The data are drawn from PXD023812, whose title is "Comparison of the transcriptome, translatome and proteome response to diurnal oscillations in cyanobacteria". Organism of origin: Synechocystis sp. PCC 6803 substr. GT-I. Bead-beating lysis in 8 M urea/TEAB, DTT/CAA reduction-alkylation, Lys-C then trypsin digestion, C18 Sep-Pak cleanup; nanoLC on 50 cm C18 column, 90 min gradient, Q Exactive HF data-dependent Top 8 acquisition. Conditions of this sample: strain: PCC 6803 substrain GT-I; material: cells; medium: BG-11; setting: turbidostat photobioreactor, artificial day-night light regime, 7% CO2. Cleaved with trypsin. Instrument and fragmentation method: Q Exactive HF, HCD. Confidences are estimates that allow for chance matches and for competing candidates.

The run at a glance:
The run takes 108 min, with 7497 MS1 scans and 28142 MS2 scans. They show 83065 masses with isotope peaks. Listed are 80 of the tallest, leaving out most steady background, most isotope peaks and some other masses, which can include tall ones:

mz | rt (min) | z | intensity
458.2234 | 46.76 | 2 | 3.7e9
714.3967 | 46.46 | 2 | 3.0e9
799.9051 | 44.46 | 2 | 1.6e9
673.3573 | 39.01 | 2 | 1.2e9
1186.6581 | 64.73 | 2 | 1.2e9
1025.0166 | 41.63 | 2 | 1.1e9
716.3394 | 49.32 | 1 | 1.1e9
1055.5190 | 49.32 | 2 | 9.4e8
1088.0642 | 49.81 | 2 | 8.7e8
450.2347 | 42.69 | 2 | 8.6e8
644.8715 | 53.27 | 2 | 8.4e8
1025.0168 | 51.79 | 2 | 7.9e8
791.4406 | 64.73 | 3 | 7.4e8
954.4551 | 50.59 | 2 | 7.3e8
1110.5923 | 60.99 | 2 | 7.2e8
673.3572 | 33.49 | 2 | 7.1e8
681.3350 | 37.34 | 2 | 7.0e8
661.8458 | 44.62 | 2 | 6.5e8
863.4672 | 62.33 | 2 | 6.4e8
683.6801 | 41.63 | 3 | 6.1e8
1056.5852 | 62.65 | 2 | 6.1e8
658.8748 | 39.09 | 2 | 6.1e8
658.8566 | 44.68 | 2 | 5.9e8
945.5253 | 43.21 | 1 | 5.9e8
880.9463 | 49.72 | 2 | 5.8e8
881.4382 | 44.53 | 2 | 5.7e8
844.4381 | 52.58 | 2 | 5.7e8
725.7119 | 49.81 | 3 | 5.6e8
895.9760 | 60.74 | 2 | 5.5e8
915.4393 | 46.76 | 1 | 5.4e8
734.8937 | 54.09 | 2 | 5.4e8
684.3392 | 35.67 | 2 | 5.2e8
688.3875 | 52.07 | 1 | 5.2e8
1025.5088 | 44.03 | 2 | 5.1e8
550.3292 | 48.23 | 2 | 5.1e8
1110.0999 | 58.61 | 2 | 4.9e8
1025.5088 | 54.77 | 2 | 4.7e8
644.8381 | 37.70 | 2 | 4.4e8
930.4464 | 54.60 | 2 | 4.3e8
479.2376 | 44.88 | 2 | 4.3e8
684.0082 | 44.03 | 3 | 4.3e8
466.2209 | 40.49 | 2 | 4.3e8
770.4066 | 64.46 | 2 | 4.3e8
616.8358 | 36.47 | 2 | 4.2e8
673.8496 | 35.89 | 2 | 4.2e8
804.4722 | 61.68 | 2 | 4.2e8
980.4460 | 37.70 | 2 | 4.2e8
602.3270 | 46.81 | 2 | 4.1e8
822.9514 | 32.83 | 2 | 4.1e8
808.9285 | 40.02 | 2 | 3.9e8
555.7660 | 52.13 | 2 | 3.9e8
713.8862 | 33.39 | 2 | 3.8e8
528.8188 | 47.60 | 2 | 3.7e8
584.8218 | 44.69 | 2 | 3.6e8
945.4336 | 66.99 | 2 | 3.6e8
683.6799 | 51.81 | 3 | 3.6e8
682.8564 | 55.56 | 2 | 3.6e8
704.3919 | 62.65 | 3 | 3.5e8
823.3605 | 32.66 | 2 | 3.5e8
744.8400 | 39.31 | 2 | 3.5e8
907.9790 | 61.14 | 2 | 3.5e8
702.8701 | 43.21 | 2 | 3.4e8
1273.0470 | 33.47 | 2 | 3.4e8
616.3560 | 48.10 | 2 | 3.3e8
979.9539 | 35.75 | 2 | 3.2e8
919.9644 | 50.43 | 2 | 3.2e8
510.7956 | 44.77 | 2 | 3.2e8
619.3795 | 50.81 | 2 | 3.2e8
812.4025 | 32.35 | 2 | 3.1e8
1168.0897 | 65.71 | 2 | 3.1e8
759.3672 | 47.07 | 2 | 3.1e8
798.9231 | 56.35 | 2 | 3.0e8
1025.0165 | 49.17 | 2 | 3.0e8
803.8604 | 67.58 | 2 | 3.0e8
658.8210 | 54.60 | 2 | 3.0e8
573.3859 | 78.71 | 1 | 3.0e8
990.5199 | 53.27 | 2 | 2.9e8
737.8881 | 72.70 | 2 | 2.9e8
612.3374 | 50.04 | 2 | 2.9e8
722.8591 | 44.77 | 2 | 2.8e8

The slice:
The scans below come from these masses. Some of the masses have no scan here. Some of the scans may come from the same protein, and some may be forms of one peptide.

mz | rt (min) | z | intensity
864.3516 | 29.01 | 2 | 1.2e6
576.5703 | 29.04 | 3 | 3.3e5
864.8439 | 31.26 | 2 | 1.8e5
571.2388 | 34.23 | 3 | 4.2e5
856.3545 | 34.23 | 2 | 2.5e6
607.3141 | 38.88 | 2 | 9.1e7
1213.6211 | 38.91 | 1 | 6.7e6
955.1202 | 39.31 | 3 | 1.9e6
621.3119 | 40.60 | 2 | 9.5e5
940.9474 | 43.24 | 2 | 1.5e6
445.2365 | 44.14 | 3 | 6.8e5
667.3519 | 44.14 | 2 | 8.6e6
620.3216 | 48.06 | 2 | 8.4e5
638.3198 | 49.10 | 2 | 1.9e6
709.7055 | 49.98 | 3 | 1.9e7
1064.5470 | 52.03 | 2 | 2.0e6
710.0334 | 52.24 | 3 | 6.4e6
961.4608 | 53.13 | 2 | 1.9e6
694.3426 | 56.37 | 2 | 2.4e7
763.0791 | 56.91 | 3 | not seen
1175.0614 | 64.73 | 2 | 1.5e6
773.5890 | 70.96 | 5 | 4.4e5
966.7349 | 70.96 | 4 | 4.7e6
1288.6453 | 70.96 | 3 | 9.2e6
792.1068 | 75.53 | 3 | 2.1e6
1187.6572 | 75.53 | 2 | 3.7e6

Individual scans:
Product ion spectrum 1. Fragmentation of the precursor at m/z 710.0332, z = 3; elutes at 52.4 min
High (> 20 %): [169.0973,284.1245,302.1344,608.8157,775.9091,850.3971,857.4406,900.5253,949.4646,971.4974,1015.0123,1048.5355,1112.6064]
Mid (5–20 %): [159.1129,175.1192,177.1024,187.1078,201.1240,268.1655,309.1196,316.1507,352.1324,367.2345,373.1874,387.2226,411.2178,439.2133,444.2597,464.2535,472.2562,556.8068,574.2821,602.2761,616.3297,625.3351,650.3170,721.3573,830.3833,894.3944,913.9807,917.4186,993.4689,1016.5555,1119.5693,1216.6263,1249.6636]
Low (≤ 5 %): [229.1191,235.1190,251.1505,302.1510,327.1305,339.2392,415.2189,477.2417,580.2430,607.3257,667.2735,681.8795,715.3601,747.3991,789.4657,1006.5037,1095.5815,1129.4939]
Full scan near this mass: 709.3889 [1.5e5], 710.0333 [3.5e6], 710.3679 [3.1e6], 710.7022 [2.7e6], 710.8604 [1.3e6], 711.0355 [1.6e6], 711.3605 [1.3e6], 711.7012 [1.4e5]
Sequence: VSDLYGMIHPN[Deamidated]ALNNLTVR, 0.95
Source protein: Rehydrin (slr1198, P73348)
Annotated peaks:
m/z 1112.6064: y(10)
m/z 302.1344: b(3)
m/z 857.4406: y(15)++
m/z 900.5253: y(8)
m/z 775.9091: y(14)++
m/z 1015.0123: y(18)++
m/z 169.0973: b(2)-H2O
m/z 971.4974: y(17)++
m/z 284.1245: b(3)-H2O
m/z 159.1129: a(2)
m/z 187.1078: b(2)
m/z 625.3351: y(11)++
m/z 556.8068: y(10)++
m/z 913.9807: y(16)++
m/z 316.1507: int(SDL)
m/z 439.2133: int(GMIH)
m/z 1249.6636: y(11)
m/z 201.1240: int(TV)
m/z 387.2226: a(4)
m/z 616.3297: y(11)-H2O++
m/z 175.1192: y(1)
m/z 352.1324: int(YGM)
m/z 747.3991: y(13)++
m/z 415.2189: b(4)
m/z 1006.5037: y(18)-NH3++
m/z 229.1191: int(DL)
m/z 302.1510: int(GMI)
m/z 681.8795: y(12)++
m/z 235.1190: int(HP)
m/z 251.1505: int(IH)
m/z 1095.5815: y(10)-NH3

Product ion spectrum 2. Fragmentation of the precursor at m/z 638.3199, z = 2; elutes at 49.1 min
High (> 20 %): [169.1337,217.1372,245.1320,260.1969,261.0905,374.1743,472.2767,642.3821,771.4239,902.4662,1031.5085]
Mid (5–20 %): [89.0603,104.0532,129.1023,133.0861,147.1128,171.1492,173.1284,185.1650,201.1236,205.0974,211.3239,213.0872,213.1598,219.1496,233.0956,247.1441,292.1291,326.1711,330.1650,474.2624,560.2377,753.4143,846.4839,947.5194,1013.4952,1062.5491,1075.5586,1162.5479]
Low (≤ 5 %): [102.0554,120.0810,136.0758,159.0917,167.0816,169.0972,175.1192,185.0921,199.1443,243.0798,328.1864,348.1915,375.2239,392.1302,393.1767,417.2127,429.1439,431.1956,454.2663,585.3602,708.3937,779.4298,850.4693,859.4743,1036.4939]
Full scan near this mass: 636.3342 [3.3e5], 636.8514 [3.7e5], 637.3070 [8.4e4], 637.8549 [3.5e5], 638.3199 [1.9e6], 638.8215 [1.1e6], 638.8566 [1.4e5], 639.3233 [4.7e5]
Sequence: IMEMEGLPDLK, 0.99
Source protein: Aconitate hydratase B (acnB, P74582)
Annotated peaks:
m/z 217.1372: a(2)
m/z 472.2767: y(4)
m/z 1031.5085: y(9)
m/z 245.1320: b(2)
m/z 902.4662: y(8)
m/z 642.3821: y(6)
m/z 260.1969: y(2)
m/z 374.1743: b(3)
m/z 261.0905: int(ME)
m/z 771.4239: y(7)
m/z 1162.5479: y(10)
m/z 233.0956: int(ME-CO)
m/z 104.0532: imm(M)
m/z 147.1128: y(1)
m/z 1013.4952: y(9)-H2O
m/z 213.0872: int(PD)
m/z 129.1023: y(1)-H2O
m/z 326.1711: int(LPD)
m/z 753.4143: y(7)-H2O
m/z 454.2663: y(4)-H2O
m/z 243.0798: int(ME-H2O)
m/z 375.2239: y(3)
m/z 102.0554: imm(E)
m/z 585.3602: y(5)
m/z 431.1956: int(MEGL)
m/z 185.0921: int(PD-CO)
m/z 392.1302: int(MEM)

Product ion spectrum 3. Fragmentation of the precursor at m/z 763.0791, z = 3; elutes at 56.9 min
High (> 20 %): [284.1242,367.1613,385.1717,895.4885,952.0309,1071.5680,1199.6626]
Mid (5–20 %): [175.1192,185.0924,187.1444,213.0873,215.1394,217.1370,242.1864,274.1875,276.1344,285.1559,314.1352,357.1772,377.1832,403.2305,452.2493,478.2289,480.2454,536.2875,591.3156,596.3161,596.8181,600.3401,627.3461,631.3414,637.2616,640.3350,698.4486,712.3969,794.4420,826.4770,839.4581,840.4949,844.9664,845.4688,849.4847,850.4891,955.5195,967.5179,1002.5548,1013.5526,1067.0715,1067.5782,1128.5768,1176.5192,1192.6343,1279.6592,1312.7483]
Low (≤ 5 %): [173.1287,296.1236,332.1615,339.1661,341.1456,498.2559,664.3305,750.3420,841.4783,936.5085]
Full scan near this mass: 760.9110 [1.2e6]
Sequence: [Delta:H(2)C(2)]-AGETITTFQLKPETILDEVR, 0.85; or something unlisted, 0.15
Source protein: Aconitate hydratase B (acnB, P74582)
Annotated peaks:
m/z 1071.5680: y(9)
m/z 895.4885: y(15)++
m/z 367.1613: b(4)-H2O
m/z 385.1717: b(4)
m/z 284.1242: b(3)
m/z 1199.6626: y(10)
m/z 952.0309: y(16)++
m/z 1002.5548: y(17)++
m/z 845.4688: y(7)
m/z 480.2454: b(5)-H2O
m/z 175.1192: y(1)
m/z 844.9664: y(14)++
m/z 1312.7483: y(11)
m/z 276.1344: int(FQ)
m/z 274.1875: y(2)
m/z 794.4420: y(13)++
m/z 478.2289: int(TTFQ)
m/z 187.1444: int(TI-CO)
m/z 215.1394: int(TI)
m/z 631.3414: y(5)
m/z 403.2305: y(3)
m/z 1067.5782: y(18)++ isotope
m/z 242.1864: int(LK)
m/z 377.1832: int(TFQ)
m/z 600.3401: y(10)++
m/z 357.1772: a(4)
m/z 536.2875: y(9)++
m/z 1067.0715: y(18)++
m/z 712.3969: y(12)-NH3++
m/z 498.2559: b(5)

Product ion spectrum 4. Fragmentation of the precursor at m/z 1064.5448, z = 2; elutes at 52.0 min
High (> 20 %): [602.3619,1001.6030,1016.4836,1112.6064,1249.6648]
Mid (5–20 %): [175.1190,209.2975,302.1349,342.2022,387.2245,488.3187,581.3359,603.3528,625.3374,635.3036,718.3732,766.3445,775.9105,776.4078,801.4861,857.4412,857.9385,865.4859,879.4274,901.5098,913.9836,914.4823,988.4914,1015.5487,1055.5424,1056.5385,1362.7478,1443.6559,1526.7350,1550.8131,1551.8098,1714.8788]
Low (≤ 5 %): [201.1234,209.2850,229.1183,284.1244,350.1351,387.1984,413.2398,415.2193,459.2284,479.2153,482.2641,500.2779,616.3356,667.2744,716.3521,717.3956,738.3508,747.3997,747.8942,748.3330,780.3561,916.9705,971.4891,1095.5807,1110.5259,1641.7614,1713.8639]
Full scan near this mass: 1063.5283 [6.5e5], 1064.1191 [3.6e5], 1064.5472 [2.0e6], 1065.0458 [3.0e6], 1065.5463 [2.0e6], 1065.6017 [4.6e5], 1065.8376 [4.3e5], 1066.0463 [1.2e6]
Same neutral mass as scan 1, at another charge and at about the same time. A modification may sit on another residue here, which would move the fragments between the two sites. The peaks in common include that scan's y(10), y(11), y(11)++, y(13)++, y(14)++, y(15)++, y(16)++ and y(17)++.
Sequence: VSDLYGMIHPNALN[Deamidated]NLTVR, 0.95
Source protein: Rehydrin (slr1198, P73348)
Annotated peaks:
m/z 1112.6064: y(10)
m/z 1249.6648: y(11)
m/z 1016.4836: b(9)
m/z 602.3619: y(5)
m/z 766.3445: b(7)
m/z 914.4823: y(16)++ isotope
m/z 1362.7478: y(12)
m/z 488.3187: y(4)
m/z 1551.8098: y(14) isotope
m/z 175.1190: y(1)
m/z 1550.8131: y(14)
m/z 302.1349: b(3)
m/z 879.4274: b(8)
m/z 988.4914: a(9)
m/z 625.3374: y(11)++
m/z 857.9385: y(15)++ isotope
m/z 1526.7350: b(14)
m/z 913.9836: y(16)++
m/z 776.4078: y(14)++ isotope
m/z 901.5098: y(8)
m/z 775.9105: y(14)++
m/z 1015.5487: y(9)
m/z 635.3036: b(6)
m/z 1714.8788: y(15) isotope
m/z 1055.5424: parent-H2O++
m/z 387.2245: a(4)
m/z 857.4412: y(15)++
m/z 1713.8639: y(15)
m/z 229.1183: int(DL)
m/z 971.4891: y(17)++
m/z 717.3956: y(6)
m/z 201.1234: int(TV)
m/z 616.3356: y(11)-H2O++
m/z 415.2193: b(4)
m/z 284.1244: b(3)-H2O
m/z 479.2153: int(SDLY)
m/z 748.3330: b(7)-H2O
m/z 747.3997: y(13)++
m/z 738.3508: a(7)
m/z 1095.5807: y(10)-NH3

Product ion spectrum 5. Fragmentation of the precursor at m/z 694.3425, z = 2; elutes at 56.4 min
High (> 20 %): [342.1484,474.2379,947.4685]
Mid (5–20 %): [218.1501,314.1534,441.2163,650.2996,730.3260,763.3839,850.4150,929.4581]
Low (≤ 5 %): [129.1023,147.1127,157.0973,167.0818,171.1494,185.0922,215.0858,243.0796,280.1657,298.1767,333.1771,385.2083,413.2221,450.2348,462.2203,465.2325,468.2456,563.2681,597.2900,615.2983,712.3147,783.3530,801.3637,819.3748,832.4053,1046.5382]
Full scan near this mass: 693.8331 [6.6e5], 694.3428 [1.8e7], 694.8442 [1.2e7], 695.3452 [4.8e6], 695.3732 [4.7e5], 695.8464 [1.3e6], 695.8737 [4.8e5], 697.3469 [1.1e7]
Sequence: C[Pyro-carbamidomethyl]VVVPSISTEDAK, 0.75; or something unlisted, 0.25
Source protein: Rehydrin (slr1198, P73348), if the peptide is right
Annotated peaks:
m/z 947.4685: y(9)
m/z 342.1484: b(3)
m/z 474.2379: y(9)++
m/z 650.2996: y(6)
m/z 314.1534: a(3)
m/z 850.4150: y(8)
m/z 763.3839: y(7)
m/z 929.4581: y(9)-H2O
m/z 218.1501: y(2)
m/z 441.2163: b(4)
m/z 185.0922: int(PS)
m/z 413.2221: a(4)
m/z 563.2681: y(5)
m/z 280.1657: int(PSI-H2O)
m/z 333.1771: y(3)
m/z 462.2203: y(4)
m/z 1046.5382: y(10)
m/z 157.0973: int(PS-CO)
m/z 298.1767: int(PSI)
m/z 129.1023: y(1)-H2O
m/z 385.2083: int(PSIS)
m/z 243.0796: b(2)
m/z 167.0818: int(PS-H2O)
m/z 615.2983: int(PSISTE)
m/z 465.2325: y(9)-H2O++
m/z 215.0858: a(2)
m/z 832.4053: y(8)-H2O
m/z 147.1127: y(1)

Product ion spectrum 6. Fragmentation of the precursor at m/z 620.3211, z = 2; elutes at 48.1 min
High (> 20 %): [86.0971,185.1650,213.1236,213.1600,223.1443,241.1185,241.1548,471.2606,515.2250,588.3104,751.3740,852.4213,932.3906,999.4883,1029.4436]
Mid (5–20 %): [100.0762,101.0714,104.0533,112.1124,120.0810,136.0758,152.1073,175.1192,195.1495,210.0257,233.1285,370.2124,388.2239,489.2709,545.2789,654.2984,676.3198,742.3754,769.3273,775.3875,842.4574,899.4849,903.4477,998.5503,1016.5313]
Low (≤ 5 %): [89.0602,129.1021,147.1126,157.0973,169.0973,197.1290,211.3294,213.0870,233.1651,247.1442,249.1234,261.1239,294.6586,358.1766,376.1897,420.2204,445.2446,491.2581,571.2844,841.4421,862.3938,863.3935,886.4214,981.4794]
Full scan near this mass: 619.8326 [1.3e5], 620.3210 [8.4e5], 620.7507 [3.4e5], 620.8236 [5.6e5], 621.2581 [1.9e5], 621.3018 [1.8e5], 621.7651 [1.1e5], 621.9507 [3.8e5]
Sequence: [Delta:H(2)C(2)]-LTFTYPASTGR, 0.85; or something unlisted, 0.15
Source protein: Rehydrin (slr1198, P73348)
Annotated peaks:
m/z 588.3104: y(6)
m/z 213.1600: a(2)
m/z 999.4883: y(9)
m/z 86.0971: imm(L/I)
m/z 241.1548: b(2)
m/z 223.1443: b(2)-H2O
m/z 852.4213: y(8)
m/z 471.2606: b(4)-H2O
m/z 751.3740: y(7)
m/z 120.0810: imm(F)
m/z 370.2124: b(3)-H2O
m/z 233.1285: int(YP-CO)
m/z 175.1192: y(1)
m/z 136.0758: imm(Y)
m/z 489.2709: b(4)
m/z 112.1124: a(1)
m/z 388.2239: b(3)
m/z 981.4794: y(9)-H2O
m/z 491.2581: y(5)
m/z 571.2844: y(6)-NH3
m/z 376.1897: y(7)++
m/z 249.1234: int(TF)
m/z 420.2204: y(4)
m/z 294.6586: y(6)++
m/z 169.0973: int(PA)
m/z 261.1239: int(YP)

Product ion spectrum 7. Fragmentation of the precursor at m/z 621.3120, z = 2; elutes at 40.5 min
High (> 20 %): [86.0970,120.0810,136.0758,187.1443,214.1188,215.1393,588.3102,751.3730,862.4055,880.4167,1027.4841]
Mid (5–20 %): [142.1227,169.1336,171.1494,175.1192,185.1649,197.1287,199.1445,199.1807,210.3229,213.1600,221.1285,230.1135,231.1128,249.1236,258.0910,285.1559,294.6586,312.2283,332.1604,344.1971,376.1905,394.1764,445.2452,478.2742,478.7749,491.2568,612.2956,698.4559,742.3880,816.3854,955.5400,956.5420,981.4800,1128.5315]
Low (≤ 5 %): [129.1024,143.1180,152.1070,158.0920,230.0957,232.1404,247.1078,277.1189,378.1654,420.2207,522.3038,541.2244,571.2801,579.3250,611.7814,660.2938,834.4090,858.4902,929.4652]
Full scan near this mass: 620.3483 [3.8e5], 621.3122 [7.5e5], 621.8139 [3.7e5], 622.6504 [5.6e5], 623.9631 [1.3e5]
Compared with scan 6, this peptide measures about 1.98 Da heavier. Shared peaks include scan 6's y(1), y(4), y(6), y(6)++ and y(7)++.
Sequence: LTFT[Formyl]YPASTGR, 0.90
Source protein: Rehydrin (slr1198, P73348)
Annotated peaks:
m/z 588.3102: y(6)
m/z 86.0970: imm(L/I)
m/z 120.0810: imm(F)
m/z 1027.4841: y(9)
m/z 187.1443: a(2)
m/z 215.1393: b(2)
m/z 751.3730: b(6)
m/z 136.0758: imm(Y)
m/z 880.4167: y(8)
m/z 862.4055: y(8)-H2O
m/z 332.1604: int(YPA)
m/z 175.1192: y(1)
m/z 221.1285: int(TF-CO)
m/z 197.1287: b(2)-H2O
m/z 231.1128: int(TF-H2O)
m/z 294.6586: y(6)++
m/z 344.1971: b(3)-H2O
m/z 249.1236: int(TF)
m/z 1128.5315: y(10)
m/z 376.1905: y(7)++
m/z 420.2207: y(4)
m/z 378.1654: int(TFT[Formyl])
m/z 232.1404: y(2)
m/z 277.1189: int(FT[Formyl])
m/z 571.2801: y(6)-NH3
m/z 158.0920: y(1)-NH3

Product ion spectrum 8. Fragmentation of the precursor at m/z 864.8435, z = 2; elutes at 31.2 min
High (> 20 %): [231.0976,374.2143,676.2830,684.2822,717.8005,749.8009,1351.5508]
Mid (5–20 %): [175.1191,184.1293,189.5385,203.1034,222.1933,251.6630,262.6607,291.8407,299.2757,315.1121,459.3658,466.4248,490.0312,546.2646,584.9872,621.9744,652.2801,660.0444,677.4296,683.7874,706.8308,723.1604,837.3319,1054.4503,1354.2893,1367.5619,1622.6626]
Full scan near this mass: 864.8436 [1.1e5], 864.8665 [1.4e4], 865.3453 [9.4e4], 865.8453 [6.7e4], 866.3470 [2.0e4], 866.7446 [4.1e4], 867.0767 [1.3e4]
Sequence: TEM[Oxidation]PGC[Carbamidomethyl]SLC[Carbamidomethyl]MGN[Deamidated]QAR, 0.80; or something unlisted, 0.20
Source protein: Aconitate hydratase B (acnB, P74582), if the peptide is right
Annotated peaks:
m/z 1351.5508: y(12)
m/z 231.0976: b(2)
m/z 374.2143: y(3)
m/z 676.2830: y(12)++
m/z 749.8009: y(13)++
m/z 717.8005: y(13)-CH4SO++
m/z 837.3319: y(7)
m/z 546.2646: y(5)
m/z 203.1034: a(2)
m/z 315.1121: int(PGC[Carbamidomethyl])
m/z 175.1191: y(1)

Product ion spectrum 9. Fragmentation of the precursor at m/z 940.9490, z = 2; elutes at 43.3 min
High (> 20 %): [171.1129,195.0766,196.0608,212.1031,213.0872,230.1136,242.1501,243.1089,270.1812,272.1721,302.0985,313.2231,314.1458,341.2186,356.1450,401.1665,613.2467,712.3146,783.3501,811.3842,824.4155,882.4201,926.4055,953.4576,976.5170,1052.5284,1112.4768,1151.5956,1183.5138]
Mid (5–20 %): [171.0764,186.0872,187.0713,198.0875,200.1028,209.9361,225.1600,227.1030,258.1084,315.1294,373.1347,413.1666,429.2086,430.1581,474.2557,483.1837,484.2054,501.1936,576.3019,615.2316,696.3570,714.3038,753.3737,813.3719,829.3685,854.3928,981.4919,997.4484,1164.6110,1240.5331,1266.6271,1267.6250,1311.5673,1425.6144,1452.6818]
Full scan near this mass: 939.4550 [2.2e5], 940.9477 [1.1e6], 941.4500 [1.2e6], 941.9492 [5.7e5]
Sequence: VAVAPEEGAEVVN[Deamidated]GEAGANP, 0.98
Source protein: Protein GrpE (grpE, Q59978)
Annotated peaks:
m/z 270.1812: b(3)
m/z 1052.5284: b(11)
m/z 230.1136: y(2)
m/z 953.4576: b(10)
m/z 171.1129: b(2)
m/z 341.2186: b(4)
m/z 213.0872: y(2)-NH3
m/z 314.1458: int(AGAN)
m/z 302.0985: int(N[Deamidated]GE)
m/z 613.2467: int(PEEGAE)
m/z 212.1031: y(2)-H2O
m/z 243.1089: int(GAN)
m/z 824.4155: b(9)
m/z 356.1450: int(PEE)
m/z 401.1665: int(VN[Deamidated]GE)
m/z 242.1501: int(AVA)
m/z 1151.5956: b(12)
m/z 313.2231: a(4)
m/z 696.3570: b(7)
m/z 315.1294: int(GEAG)
m/z 1425.6144: y(15)-H2O
m/z 1267.6250: b(13) isotope
m/z 1266.6271: b(13)
m/z 484.2054: int(PEEGA)
m/z 258.1084: int(EGA)
m/z 373.1347: int(N[Deamidated]GEA)
m/z 829.3685: y(9)
m/z 200.1028: int(AGA)
m/z 429.2086: y(5)
m/z 753.3737: b(8)
m/z 413.1666: int(PEEG)
m/z 1452.6818: b(15)

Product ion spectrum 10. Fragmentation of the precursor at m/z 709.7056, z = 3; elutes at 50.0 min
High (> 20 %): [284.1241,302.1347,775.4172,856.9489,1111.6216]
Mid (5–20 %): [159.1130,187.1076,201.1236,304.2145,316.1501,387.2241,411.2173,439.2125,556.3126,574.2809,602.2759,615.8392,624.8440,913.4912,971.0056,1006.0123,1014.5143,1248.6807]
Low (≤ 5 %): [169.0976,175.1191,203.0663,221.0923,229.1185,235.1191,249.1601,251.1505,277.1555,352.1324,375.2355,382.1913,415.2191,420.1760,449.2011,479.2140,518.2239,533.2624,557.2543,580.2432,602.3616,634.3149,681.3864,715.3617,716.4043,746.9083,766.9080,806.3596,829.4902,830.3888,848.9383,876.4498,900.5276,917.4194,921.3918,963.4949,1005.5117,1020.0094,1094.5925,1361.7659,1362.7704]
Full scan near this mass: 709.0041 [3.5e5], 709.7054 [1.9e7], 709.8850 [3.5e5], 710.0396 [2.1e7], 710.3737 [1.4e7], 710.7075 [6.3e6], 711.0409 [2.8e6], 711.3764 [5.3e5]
Relative to scan 4, the neutral mass is about 0.98 Da lighter. Shared peaks include that scan's b(3), b(4), y(1) and y(5). Moved by the same mass, divided by the ion's charge: scan 4's y(6) to 716.4043, y(8) to 900.5276, y(10) to 1111.6216, y(11) to 1248.6807, y(11)++ to 624.8440.
Sequence: VSDLYGMIHPNALNNLTVR, 0.99
Source protein: Rehydrin (slr1198, P73348)
Annotated peaks:
m/z 1111.6216: y(10)
m/z 302.1347: b(3)
m/z 856.9489: y(15)++
m/z 775.4172: y(14)++
m/z 284.1241: b(3)-H2O
m/z 1248.6807: y(11)
m/z 971.0056: y(17)++
m/z 1014.5143: y(18)++
m/z 159.1130: a(2)
m/z 624.8440: y(11)++
m/z 187.1076: b(2)
m/z 439.2125: int(GMIH)
m/z 913.4912: y(16)++
m/z 615.8392: y(11)-H2O++
m/z 316.1501: int(SDL)
m/z 201.1236: int(TV)
m/z 387.2241: a(4)
m/z 556.3126: y(10)++
m/z 1006.0123: y(18)-NH3++
m/z 900.5276: y(8)
m/z 235.1191: int(HP)
m/z 746.9083: y(13)++
m/z 352.1324: int(YGM)
m/z 415.2191: b(4)
m/z 716.4043: y(6)
m/z 229.1185: int(DL)
m/z 1094.5925: y(10)-NH3
m/z 175.1191: y(1)
m/z 1362.7704: y(12) isotope
m/z 479.2140: int(SDLY)
m/z 169.0976: b(2)-H2O
m/z 1361.7659: y(12)
m/z 375.2355: y(3)
m/z 829.4902: y(7)
m/z 681.3864: y(12)++
m/z 766.9080: y(14)-NH3++
m/z 251.1505: int(IH)
m/z 1005.5117: y(18)-H2O++
m/z 203.0663: int(SD)
m/z 602.3616: y(5)
m/z 249.1601: int(LY-CO)
m/z 221.0923: int(YG)
m/z 277.1555: int(LY)
m/z 449.2011: int(DLYG)
m/z 382.1913: int(MIH)

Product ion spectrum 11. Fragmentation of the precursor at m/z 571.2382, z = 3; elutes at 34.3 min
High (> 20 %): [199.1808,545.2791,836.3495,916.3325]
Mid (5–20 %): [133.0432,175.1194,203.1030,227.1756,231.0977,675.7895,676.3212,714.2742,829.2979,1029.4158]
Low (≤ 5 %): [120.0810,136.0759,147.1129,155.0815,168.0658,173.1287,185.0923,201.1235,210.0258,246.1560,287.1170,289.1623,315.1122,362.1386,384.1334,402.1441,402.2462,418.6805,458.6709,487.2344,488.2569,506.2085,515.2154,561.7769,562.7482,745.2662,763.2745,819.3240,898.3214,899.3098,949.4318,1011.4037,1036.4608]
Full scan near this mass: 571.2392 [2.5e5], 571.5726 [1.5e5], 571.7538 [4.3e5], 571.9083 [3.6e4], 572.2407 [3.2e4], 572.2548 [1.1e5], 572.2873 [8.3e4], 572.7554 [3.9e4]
Sequence: TEMPGC[Carbamidomethyl]SLC[Carbamidomethyl]MGNQAR, 0.99
Source protein: Aconitate hydratase B (acnB, P74582)
Annotated peaks:
m/z 836.3495: y(7)
m/z 545.2791: y(5)
m/z 676.3212: y(6)
m/z 231.0977: b(2)
m/z 203.1030: a(2)
m/z 133.0432: imm(C(cam))
m/z 175.1194: y(1)
m/z 675.7895: y(12)++
m/z 315.1122: int(PGC[Carbamidomethyl])
m/z 949.4318: y(8)
m/z 402.1441: int(PGC[Carbamidomethyl]S)
m/z 763.2745: b(7)
m/z 1036.4608: y(9)
m/z 488.2569: y(4)
m/z 819.3240: y(7)-NH3
m/z 362.1386: b(3)
m/z 745.2662: b(7)-H2O
m/z 246.1560: y(2)
m/z 418.6805: y(7)++

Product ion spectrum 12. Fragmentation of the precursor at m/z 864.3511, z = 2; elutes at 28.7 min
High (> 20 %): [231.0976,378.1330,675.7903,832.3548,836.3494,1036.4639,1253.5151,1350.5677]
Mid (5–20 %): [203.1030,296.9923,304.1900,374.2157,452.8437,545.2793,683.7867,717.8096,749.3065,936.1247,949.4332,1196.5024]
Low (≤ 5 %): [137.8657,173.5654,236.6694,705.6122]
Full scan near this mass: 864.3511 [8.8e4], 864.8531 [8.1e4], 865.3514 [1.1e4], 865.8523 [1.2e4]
Relative to scan 11, the neutral mass is about 15.99 Da heavier. The peaks in common include scan 11's b(2), y(5), y(7), y(8), y(9) and y(12)++. Shifted by that mass: scan 11's b(3) to 378.1330.
Sequence: TEM[Oxidation]PGC[Carbamidomethyl]SLC[Carbamidomethyl]MGNQAR, 0.99
Source protein: Aconitate hydratase B (acnB, P74582)
Annotated peaks:
m/z 1350.5677: y(12)
m/z 675.7903: y(12)++
m/z 1036.4639: y(9)
m/z 378.1330: b(3)
m/z 836.3494: y(7)
m/z 231.0976: b(2)
m/z 1253.5151: y(11)
m/z 832.3548: parent-CH4SO++
m/z 545.2793: y(5)
m/z 749.3065: y(13)++
m/z 949.4332: y(8)
m/z 1196.5024: y(10)
m/z 203.1030: a(2)
m/z 374.2157: y(3)

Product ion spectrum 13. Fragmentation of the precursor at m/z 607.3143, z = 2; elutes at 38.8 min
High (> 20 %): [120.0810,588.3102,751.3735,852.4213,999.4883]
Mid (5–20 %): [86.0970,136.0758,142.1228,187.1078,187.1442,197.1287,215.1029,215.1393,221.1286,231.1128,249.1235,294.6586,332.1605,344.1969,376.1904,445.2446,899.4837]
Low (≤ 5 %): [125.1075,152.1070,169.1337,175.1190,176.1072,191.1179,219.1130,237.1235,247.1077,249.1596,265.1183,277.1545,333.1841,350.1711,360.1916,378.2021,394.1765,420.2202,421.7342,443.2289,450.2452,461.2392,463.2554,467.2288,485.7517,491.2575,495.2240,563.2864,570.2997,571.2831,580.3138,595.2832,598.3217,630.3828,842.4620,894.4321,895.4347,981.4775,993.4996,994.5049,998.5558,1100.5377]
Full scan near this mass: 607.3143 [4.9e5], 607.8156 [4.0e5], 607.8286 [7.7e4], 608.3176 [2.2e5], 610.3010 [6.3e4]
Against scan 6, the neutral mass is about 26.01 Da lighter. The peaks in common include scan 6's y(4), y(5), y(6), y(6)++, y(7), y(7)++, y(8) and y(9). Moved by the same mass: that scan's b(2) to 215.1393, b(4) to 463.2554.
Sequence: LTFTYPASTGR, 0.99
Source protein: Rehydrin (slr1198, P73348)
Annotated peaks:
m/z 588.3102: y(6)
m/z 120.0810: imm(F)
m/z 852.4213: y(8)
m/z 751.3735: y(7)
m/z 999.4883: y(9)
m/z 215.1393: b(2)
m/z 187.1442: a(2)
m/z 86.0970: imm(L/I)
m/z 136.0758: imm(Y)
m/z 249.1235: int(TF)
m/z 332.1605: int(YPA)
m/z 221.1286: int(TF-CO)
m/z 344.1969: b(3)-H2O
m/z 294.6586: y(6)++
m/z 445.2446: b(4)-H2O
m/z 197.1287: b(2)-H2O
m/z 376.1904: y(7)++
m/z 231.1128: int(TF-H2O)
m/z 491.2575: y(5)
m/z 1100.5377: y(10)
m/z 463.2554: b(4)
m/z 571.2831: y(6)-NH3
m/z 350.1711: int(TFT)
m/z 420.2202: y(4)
m/z 175.1190: y(1)
m/z 333.1841: y(3)
m/z 247.1077: int(TY-H2O)
m/z 237.1235: int(TY-CO)
m/z 265.1183: int(TY)
m/z 570.2997: y(6)-H2O
m/z 981.4775: y(9)-H2O
Likely also present: DVVGPDGEIIAK (2+, m/z 606.83): b(2) 215.1029, y(6) 630.3828, y(8) 842.4620, y(9) 899.4837, y(10) 998.5558

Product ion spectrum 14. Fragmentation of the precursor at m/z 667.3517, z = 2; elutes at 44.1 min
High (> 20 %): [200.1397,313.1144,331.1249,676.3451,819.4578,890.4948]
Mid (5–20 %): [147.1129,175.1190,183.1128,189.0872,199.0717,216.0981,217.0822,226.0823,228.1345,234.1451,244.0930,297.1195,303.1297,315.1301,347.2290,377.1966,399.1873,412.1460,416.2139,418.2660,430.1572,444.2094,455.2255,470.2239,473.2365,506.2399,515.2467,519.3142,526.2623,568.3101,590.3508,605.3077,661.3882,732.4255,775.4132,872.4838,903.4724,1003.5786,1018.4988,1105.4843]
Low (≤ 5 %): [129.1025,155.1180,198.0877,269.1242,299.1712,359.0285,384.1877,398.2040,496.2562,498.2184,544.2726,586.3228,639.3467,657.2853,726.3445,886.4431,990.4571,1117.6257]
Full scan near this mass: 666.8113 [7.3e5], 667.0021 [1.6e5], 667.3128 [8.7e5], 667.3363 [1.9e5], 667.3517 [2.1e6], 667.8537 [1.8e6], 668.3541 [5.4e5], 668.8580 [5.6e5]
Sequence: DTNIASAAATALSK, 0.99
Source protein: Aconitate hydratase B (acnB, P74582)
Annotated peaks:
m/z 890.4948: y(10)
m/z 331.1249: b(3)
m/z 819.4578: y(9)
m/z 200.1397: int(NI-CO)
m/z 313.1144: b(3)-H2O
m/z 199.0717: b(2)-H2O
m/z 661.3882: y(7)
m/z 416.2139: a(4)
m/z 444.2094: b(4)
m/z 732.4255: y(8)
m/z 228.1345: int(NI)
m/z 217.0822: b(2)
m/z 590.3508: y(6)
m/z 1003.5786: y(11)
m/z 519.3142: y(5)
m/z 216.0981: int(TN)
m/z 418.2660: y(4)
m/z 189.0872: a(2)
m/z 234.1451: y(2)
m/z 872.4838: y(10)-H2O
m/z 347.2290: y(3)
m/z 303.1297: a(3)
m/z 147.1129: y(1)
m/z 515.2467: b(5)
m/z 198.0877: int(TN-H2O)
m/z 129.1025: y(1)-H2O
m/z 726.3445: b(8)-H2O
m/z 498.2184: b(5)-NH3
m/z 1117.6257: y(12)
m/z 299.1712: int(NIA)

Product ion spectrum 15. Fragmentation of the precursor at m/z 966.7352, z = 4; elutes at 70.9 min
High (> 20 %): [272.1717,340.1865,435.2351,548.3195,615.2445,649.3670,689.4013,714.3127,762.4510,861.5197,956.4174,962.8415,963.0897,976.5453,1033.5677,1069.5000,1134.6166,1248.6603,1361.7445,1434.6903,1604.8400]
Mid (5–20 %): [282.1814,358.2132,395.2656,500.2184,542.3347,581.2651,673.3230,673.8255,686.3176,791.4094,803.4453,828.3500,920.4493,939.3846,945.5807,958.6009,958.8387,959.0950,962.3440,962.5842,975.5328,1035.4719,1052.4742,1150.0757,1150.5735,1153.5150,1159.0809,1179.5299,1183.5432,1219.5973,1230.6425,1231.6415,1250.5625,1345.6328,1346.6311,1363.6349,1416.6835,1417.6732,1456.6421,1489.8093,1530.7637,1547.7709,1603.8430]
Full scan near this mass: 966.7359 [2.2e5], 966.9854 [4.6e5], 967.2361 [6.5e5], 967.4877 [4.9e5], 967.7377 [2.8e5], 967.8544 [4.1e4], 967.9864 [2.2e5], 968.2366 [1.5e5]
Sequence: IAPIFFNTAEDSGALPIEC[Carbamidomethyl]DVNQLNTGDVITIYPR, 0.99
Source protein: Aconitate hydratase B (acnB, P74582)
Annotated peaks:
m/z 435.2351: y(3)
m/z 649.3670: y(5)
m/z 1248.6603: y(11)
m/z 762.4510: y(6)
m/z 1033.5677: y(9)
m/z 1434.6903: b(14)
m/z 272.1717: y(2)
m/z 1134.6166: y(10)
m/z 1361.7445: y(12)
m/z 615.2445: int(PIEC[Carbamidomethyl]D)
m/z 861.5197: y(7)
m/z 714.3127: int(PIEC[Carbamidomethyl]DV)
m/z 548.3195: y(4)
m/z 1604.8400: y(14) isotope
m/z 976.5453: y(8)
m/z 340.1865: int(PIE)
m/z 689.4013: b(6)
m/z 1547.7709: b(15)
m/z 1603.8430: y(14)
m/z 1159.0809: y(20)++
m/z 542.3347: b(5)
m/z 1417.6732: b(14)-NH3
m/z 1150.5735: y(20)-NH3++
m/z 1231.6415: y(11)-NH3
m/z 1489.8093: y(13)
m/z 395.2656: b(4)
m/z 1416.6835: b(14)-H2O
m/z 1346.6311: b(13)-NH3
m/z 975.5328: b(9)
m/z 282.1814: b(3)
m/z 1345.6328: b(13)-H2O
m/z 500.2184: int(PIEC[Carbamidomethyl])
m/z 358.2132: int(PIF)
m/z 1230.6425: y(11)-H2O
m/z 1219.5973: b(11)
m/z 803.4453: b(7)
m/z 1150.0757: y(20)-H2O++

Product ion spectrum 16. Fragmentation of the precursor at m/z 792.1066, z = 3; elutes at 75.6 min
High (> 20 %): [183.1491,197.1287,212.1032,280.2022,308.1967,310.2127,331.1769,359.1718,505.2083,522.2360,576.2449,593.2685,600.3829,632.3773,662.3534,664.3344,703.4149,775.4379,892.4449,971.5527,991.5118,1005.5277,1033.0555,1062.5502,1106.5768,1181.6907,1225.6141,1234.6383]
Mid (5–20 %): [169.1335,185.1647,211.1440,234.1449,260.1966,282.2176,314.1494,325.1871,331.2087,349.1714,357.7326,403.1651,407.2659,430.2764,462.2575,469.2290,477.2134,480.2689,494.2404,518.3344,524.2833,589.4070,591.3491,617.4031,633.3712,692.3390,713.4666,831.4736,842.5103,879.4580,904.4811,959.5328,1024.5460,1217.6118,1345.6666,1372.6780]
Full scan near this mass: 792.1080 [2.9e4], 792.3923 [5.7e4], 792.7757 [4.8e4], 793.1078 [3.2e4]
Sequence: [Delta:H(2)C(2)]-LGIPPLPLNAQQTTELC[Carbamidomethyl]ELLK, 0.85; or something unlisted, 0.15
Source protein: Aconitate hydratase B (acnB, P74582)
Annotated peaks:
m/z 197.1287: b(2)
m/z 308.1967: int(IPP)
m/z 1033.0555: y(18)++
m/z 1106.5768: y(9)
m/z 1005.5277: y(8)
m/z 775.4379: y(6)
m/z 310.2127: b(3)
m/z 1234.6383: y(10)
m/z 632.3773: int(PPLPLN)
m/z 662.3534: y(5)
m/z 904.4811: y(7)
m/z 325.1871: int(PLN)
m/z 1024.5460: y(18)-NH3++
m/z 169.1335: a(2)
m/z 518.3344: int(PPLPL)
m/z 617.4031: b(6)
m/z 407.2659: b(4)
m/z 1217.6118: y(10)-NH3
m/z 403.1651: int(ELC[Carbamidomethyl])
m/z 879.4580: y(15)++
m/z 260.1966: y(2)
m/z 282.2176: a(3)
m/z 524.2833: int(PLNAQ)
m/z 589.4070: a(6)
m/z 1345.6666: y(11)-NH3

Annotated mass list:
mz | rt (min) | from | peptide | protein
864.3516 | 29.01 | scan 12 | TEM[Oxidation]PGC[Carbamidomethyl]SLC[Carbamidomethyl]MGNQAR | acnB
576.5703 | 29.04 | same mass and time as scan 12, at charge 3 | TEM[Oxidation]PGC[Carbamidomethyl]SLC[Carbamidomethyl]MGNQAR | acnB
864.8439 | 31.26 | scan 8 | TEM[Oxidation]PGC[Carbamidomethyl]SLC[Carbamidomethyl]MGN[Deamidated]QAR (uncertain) | acnB, if the peptide is right
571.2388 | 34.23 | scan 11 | TEMPGC[Carbamidomethyl]SLC[Carbamidomethyl]MGNQAR | acnB
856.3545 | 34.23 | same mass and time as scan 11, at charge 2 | TEMPGC[Carbamidomethyl]SLC[Carbamidomethyl]MGNQAR | acnB
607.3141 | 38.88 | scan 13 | LTFTYPASTGR | Rehydrin (P73348)
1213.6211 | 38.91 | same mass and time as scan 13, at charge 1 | LTFTYPASTGR | Rehydrin (P73348)
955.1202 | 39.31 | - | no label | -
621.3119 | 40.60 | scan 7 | LTFT[Formyl]YPASTGR | Rehydrin (P73348)
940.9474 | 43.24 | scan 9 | VAVAPEEGAEVVN[Deamidated]GEAGANP | grpE
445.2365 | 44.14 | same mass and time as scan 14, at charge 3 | DTNIASAAATALSK | acnB
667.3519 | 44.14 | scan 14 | DTNIASAAATALSK | acnB
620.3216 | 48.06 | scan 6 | [Delta:H(2)C(2)]-LTFTYPASTGR | Rehydrin (P73348)
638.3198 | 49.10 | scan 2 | IMEMEGLPDLK | acnB
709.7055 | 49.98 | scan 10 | VSDLYGMIHPNALNNLTVR | Rehydrin (P73348)
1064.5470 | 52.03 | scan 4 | VSDLYGMIHPNALN[Deamidated]NLTVR | Rehydrin (P73348)
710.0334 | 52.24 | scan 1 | VSDLYGMIHPN[Deamidated]ALNNLTVR | Rehydrin (P73348)
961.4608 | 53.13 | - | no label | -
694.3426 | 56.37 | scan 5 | C[Pyro-carbamidomethyl]VVVPSISTEDAK (uncertain) | Rehydrin (P73348), if the peptide is right
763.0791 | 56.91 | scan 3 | [Delta:H(2)C(2)]-AGETITTFQLKPETILDEVR | acnB
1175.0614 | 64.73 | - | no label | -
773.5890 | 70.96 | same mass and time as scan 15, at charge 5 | IAPIFFNTAEDSGALPIEC[Carbamidomethyl]DVNQLNTGDVITIYPR | acnB
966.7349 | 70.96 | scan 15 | IAPIFFNTAEDSGALPIEC[Carbamidomethyl]DVNQLNTGDVITIYPR | acnB
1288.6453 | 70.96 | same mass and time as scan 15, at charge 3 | IAPIFFNTAEDSGALPIEC[Carbamidomethyl]DVNQLNTGDVITIYPR | acnB
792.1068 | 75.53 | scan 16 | [Delta:H(2)C(2)]-LGIPPLPLNAQQTTELC[Carbamidomethyl]ELLK | acnB
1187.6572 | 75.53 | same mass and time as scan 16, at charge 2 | [Delta:H(2)C(2)]-LGIPPLPLNAQQTTELC[Carbamidomethyl]ELLK | acnB

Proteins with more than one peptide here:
- Scans 1, 4, 6, 7, 10 and 13: 2 peptides of Rehydrin (slr1198, P73348). These scans cover residues 104-122 and 135-145 of its 211 residues. Scan 5 may belong here too.
- Scans 2, 3, 11, 12, 14, 15 and 16: 6 peptides of Aconitate hydratase B (acnB, P74582). These scans cover residues 15-35, 110-123, 269-303, 311-330, 568-578 and 753-767 of its 868 residues. Scan 8 may belong here too.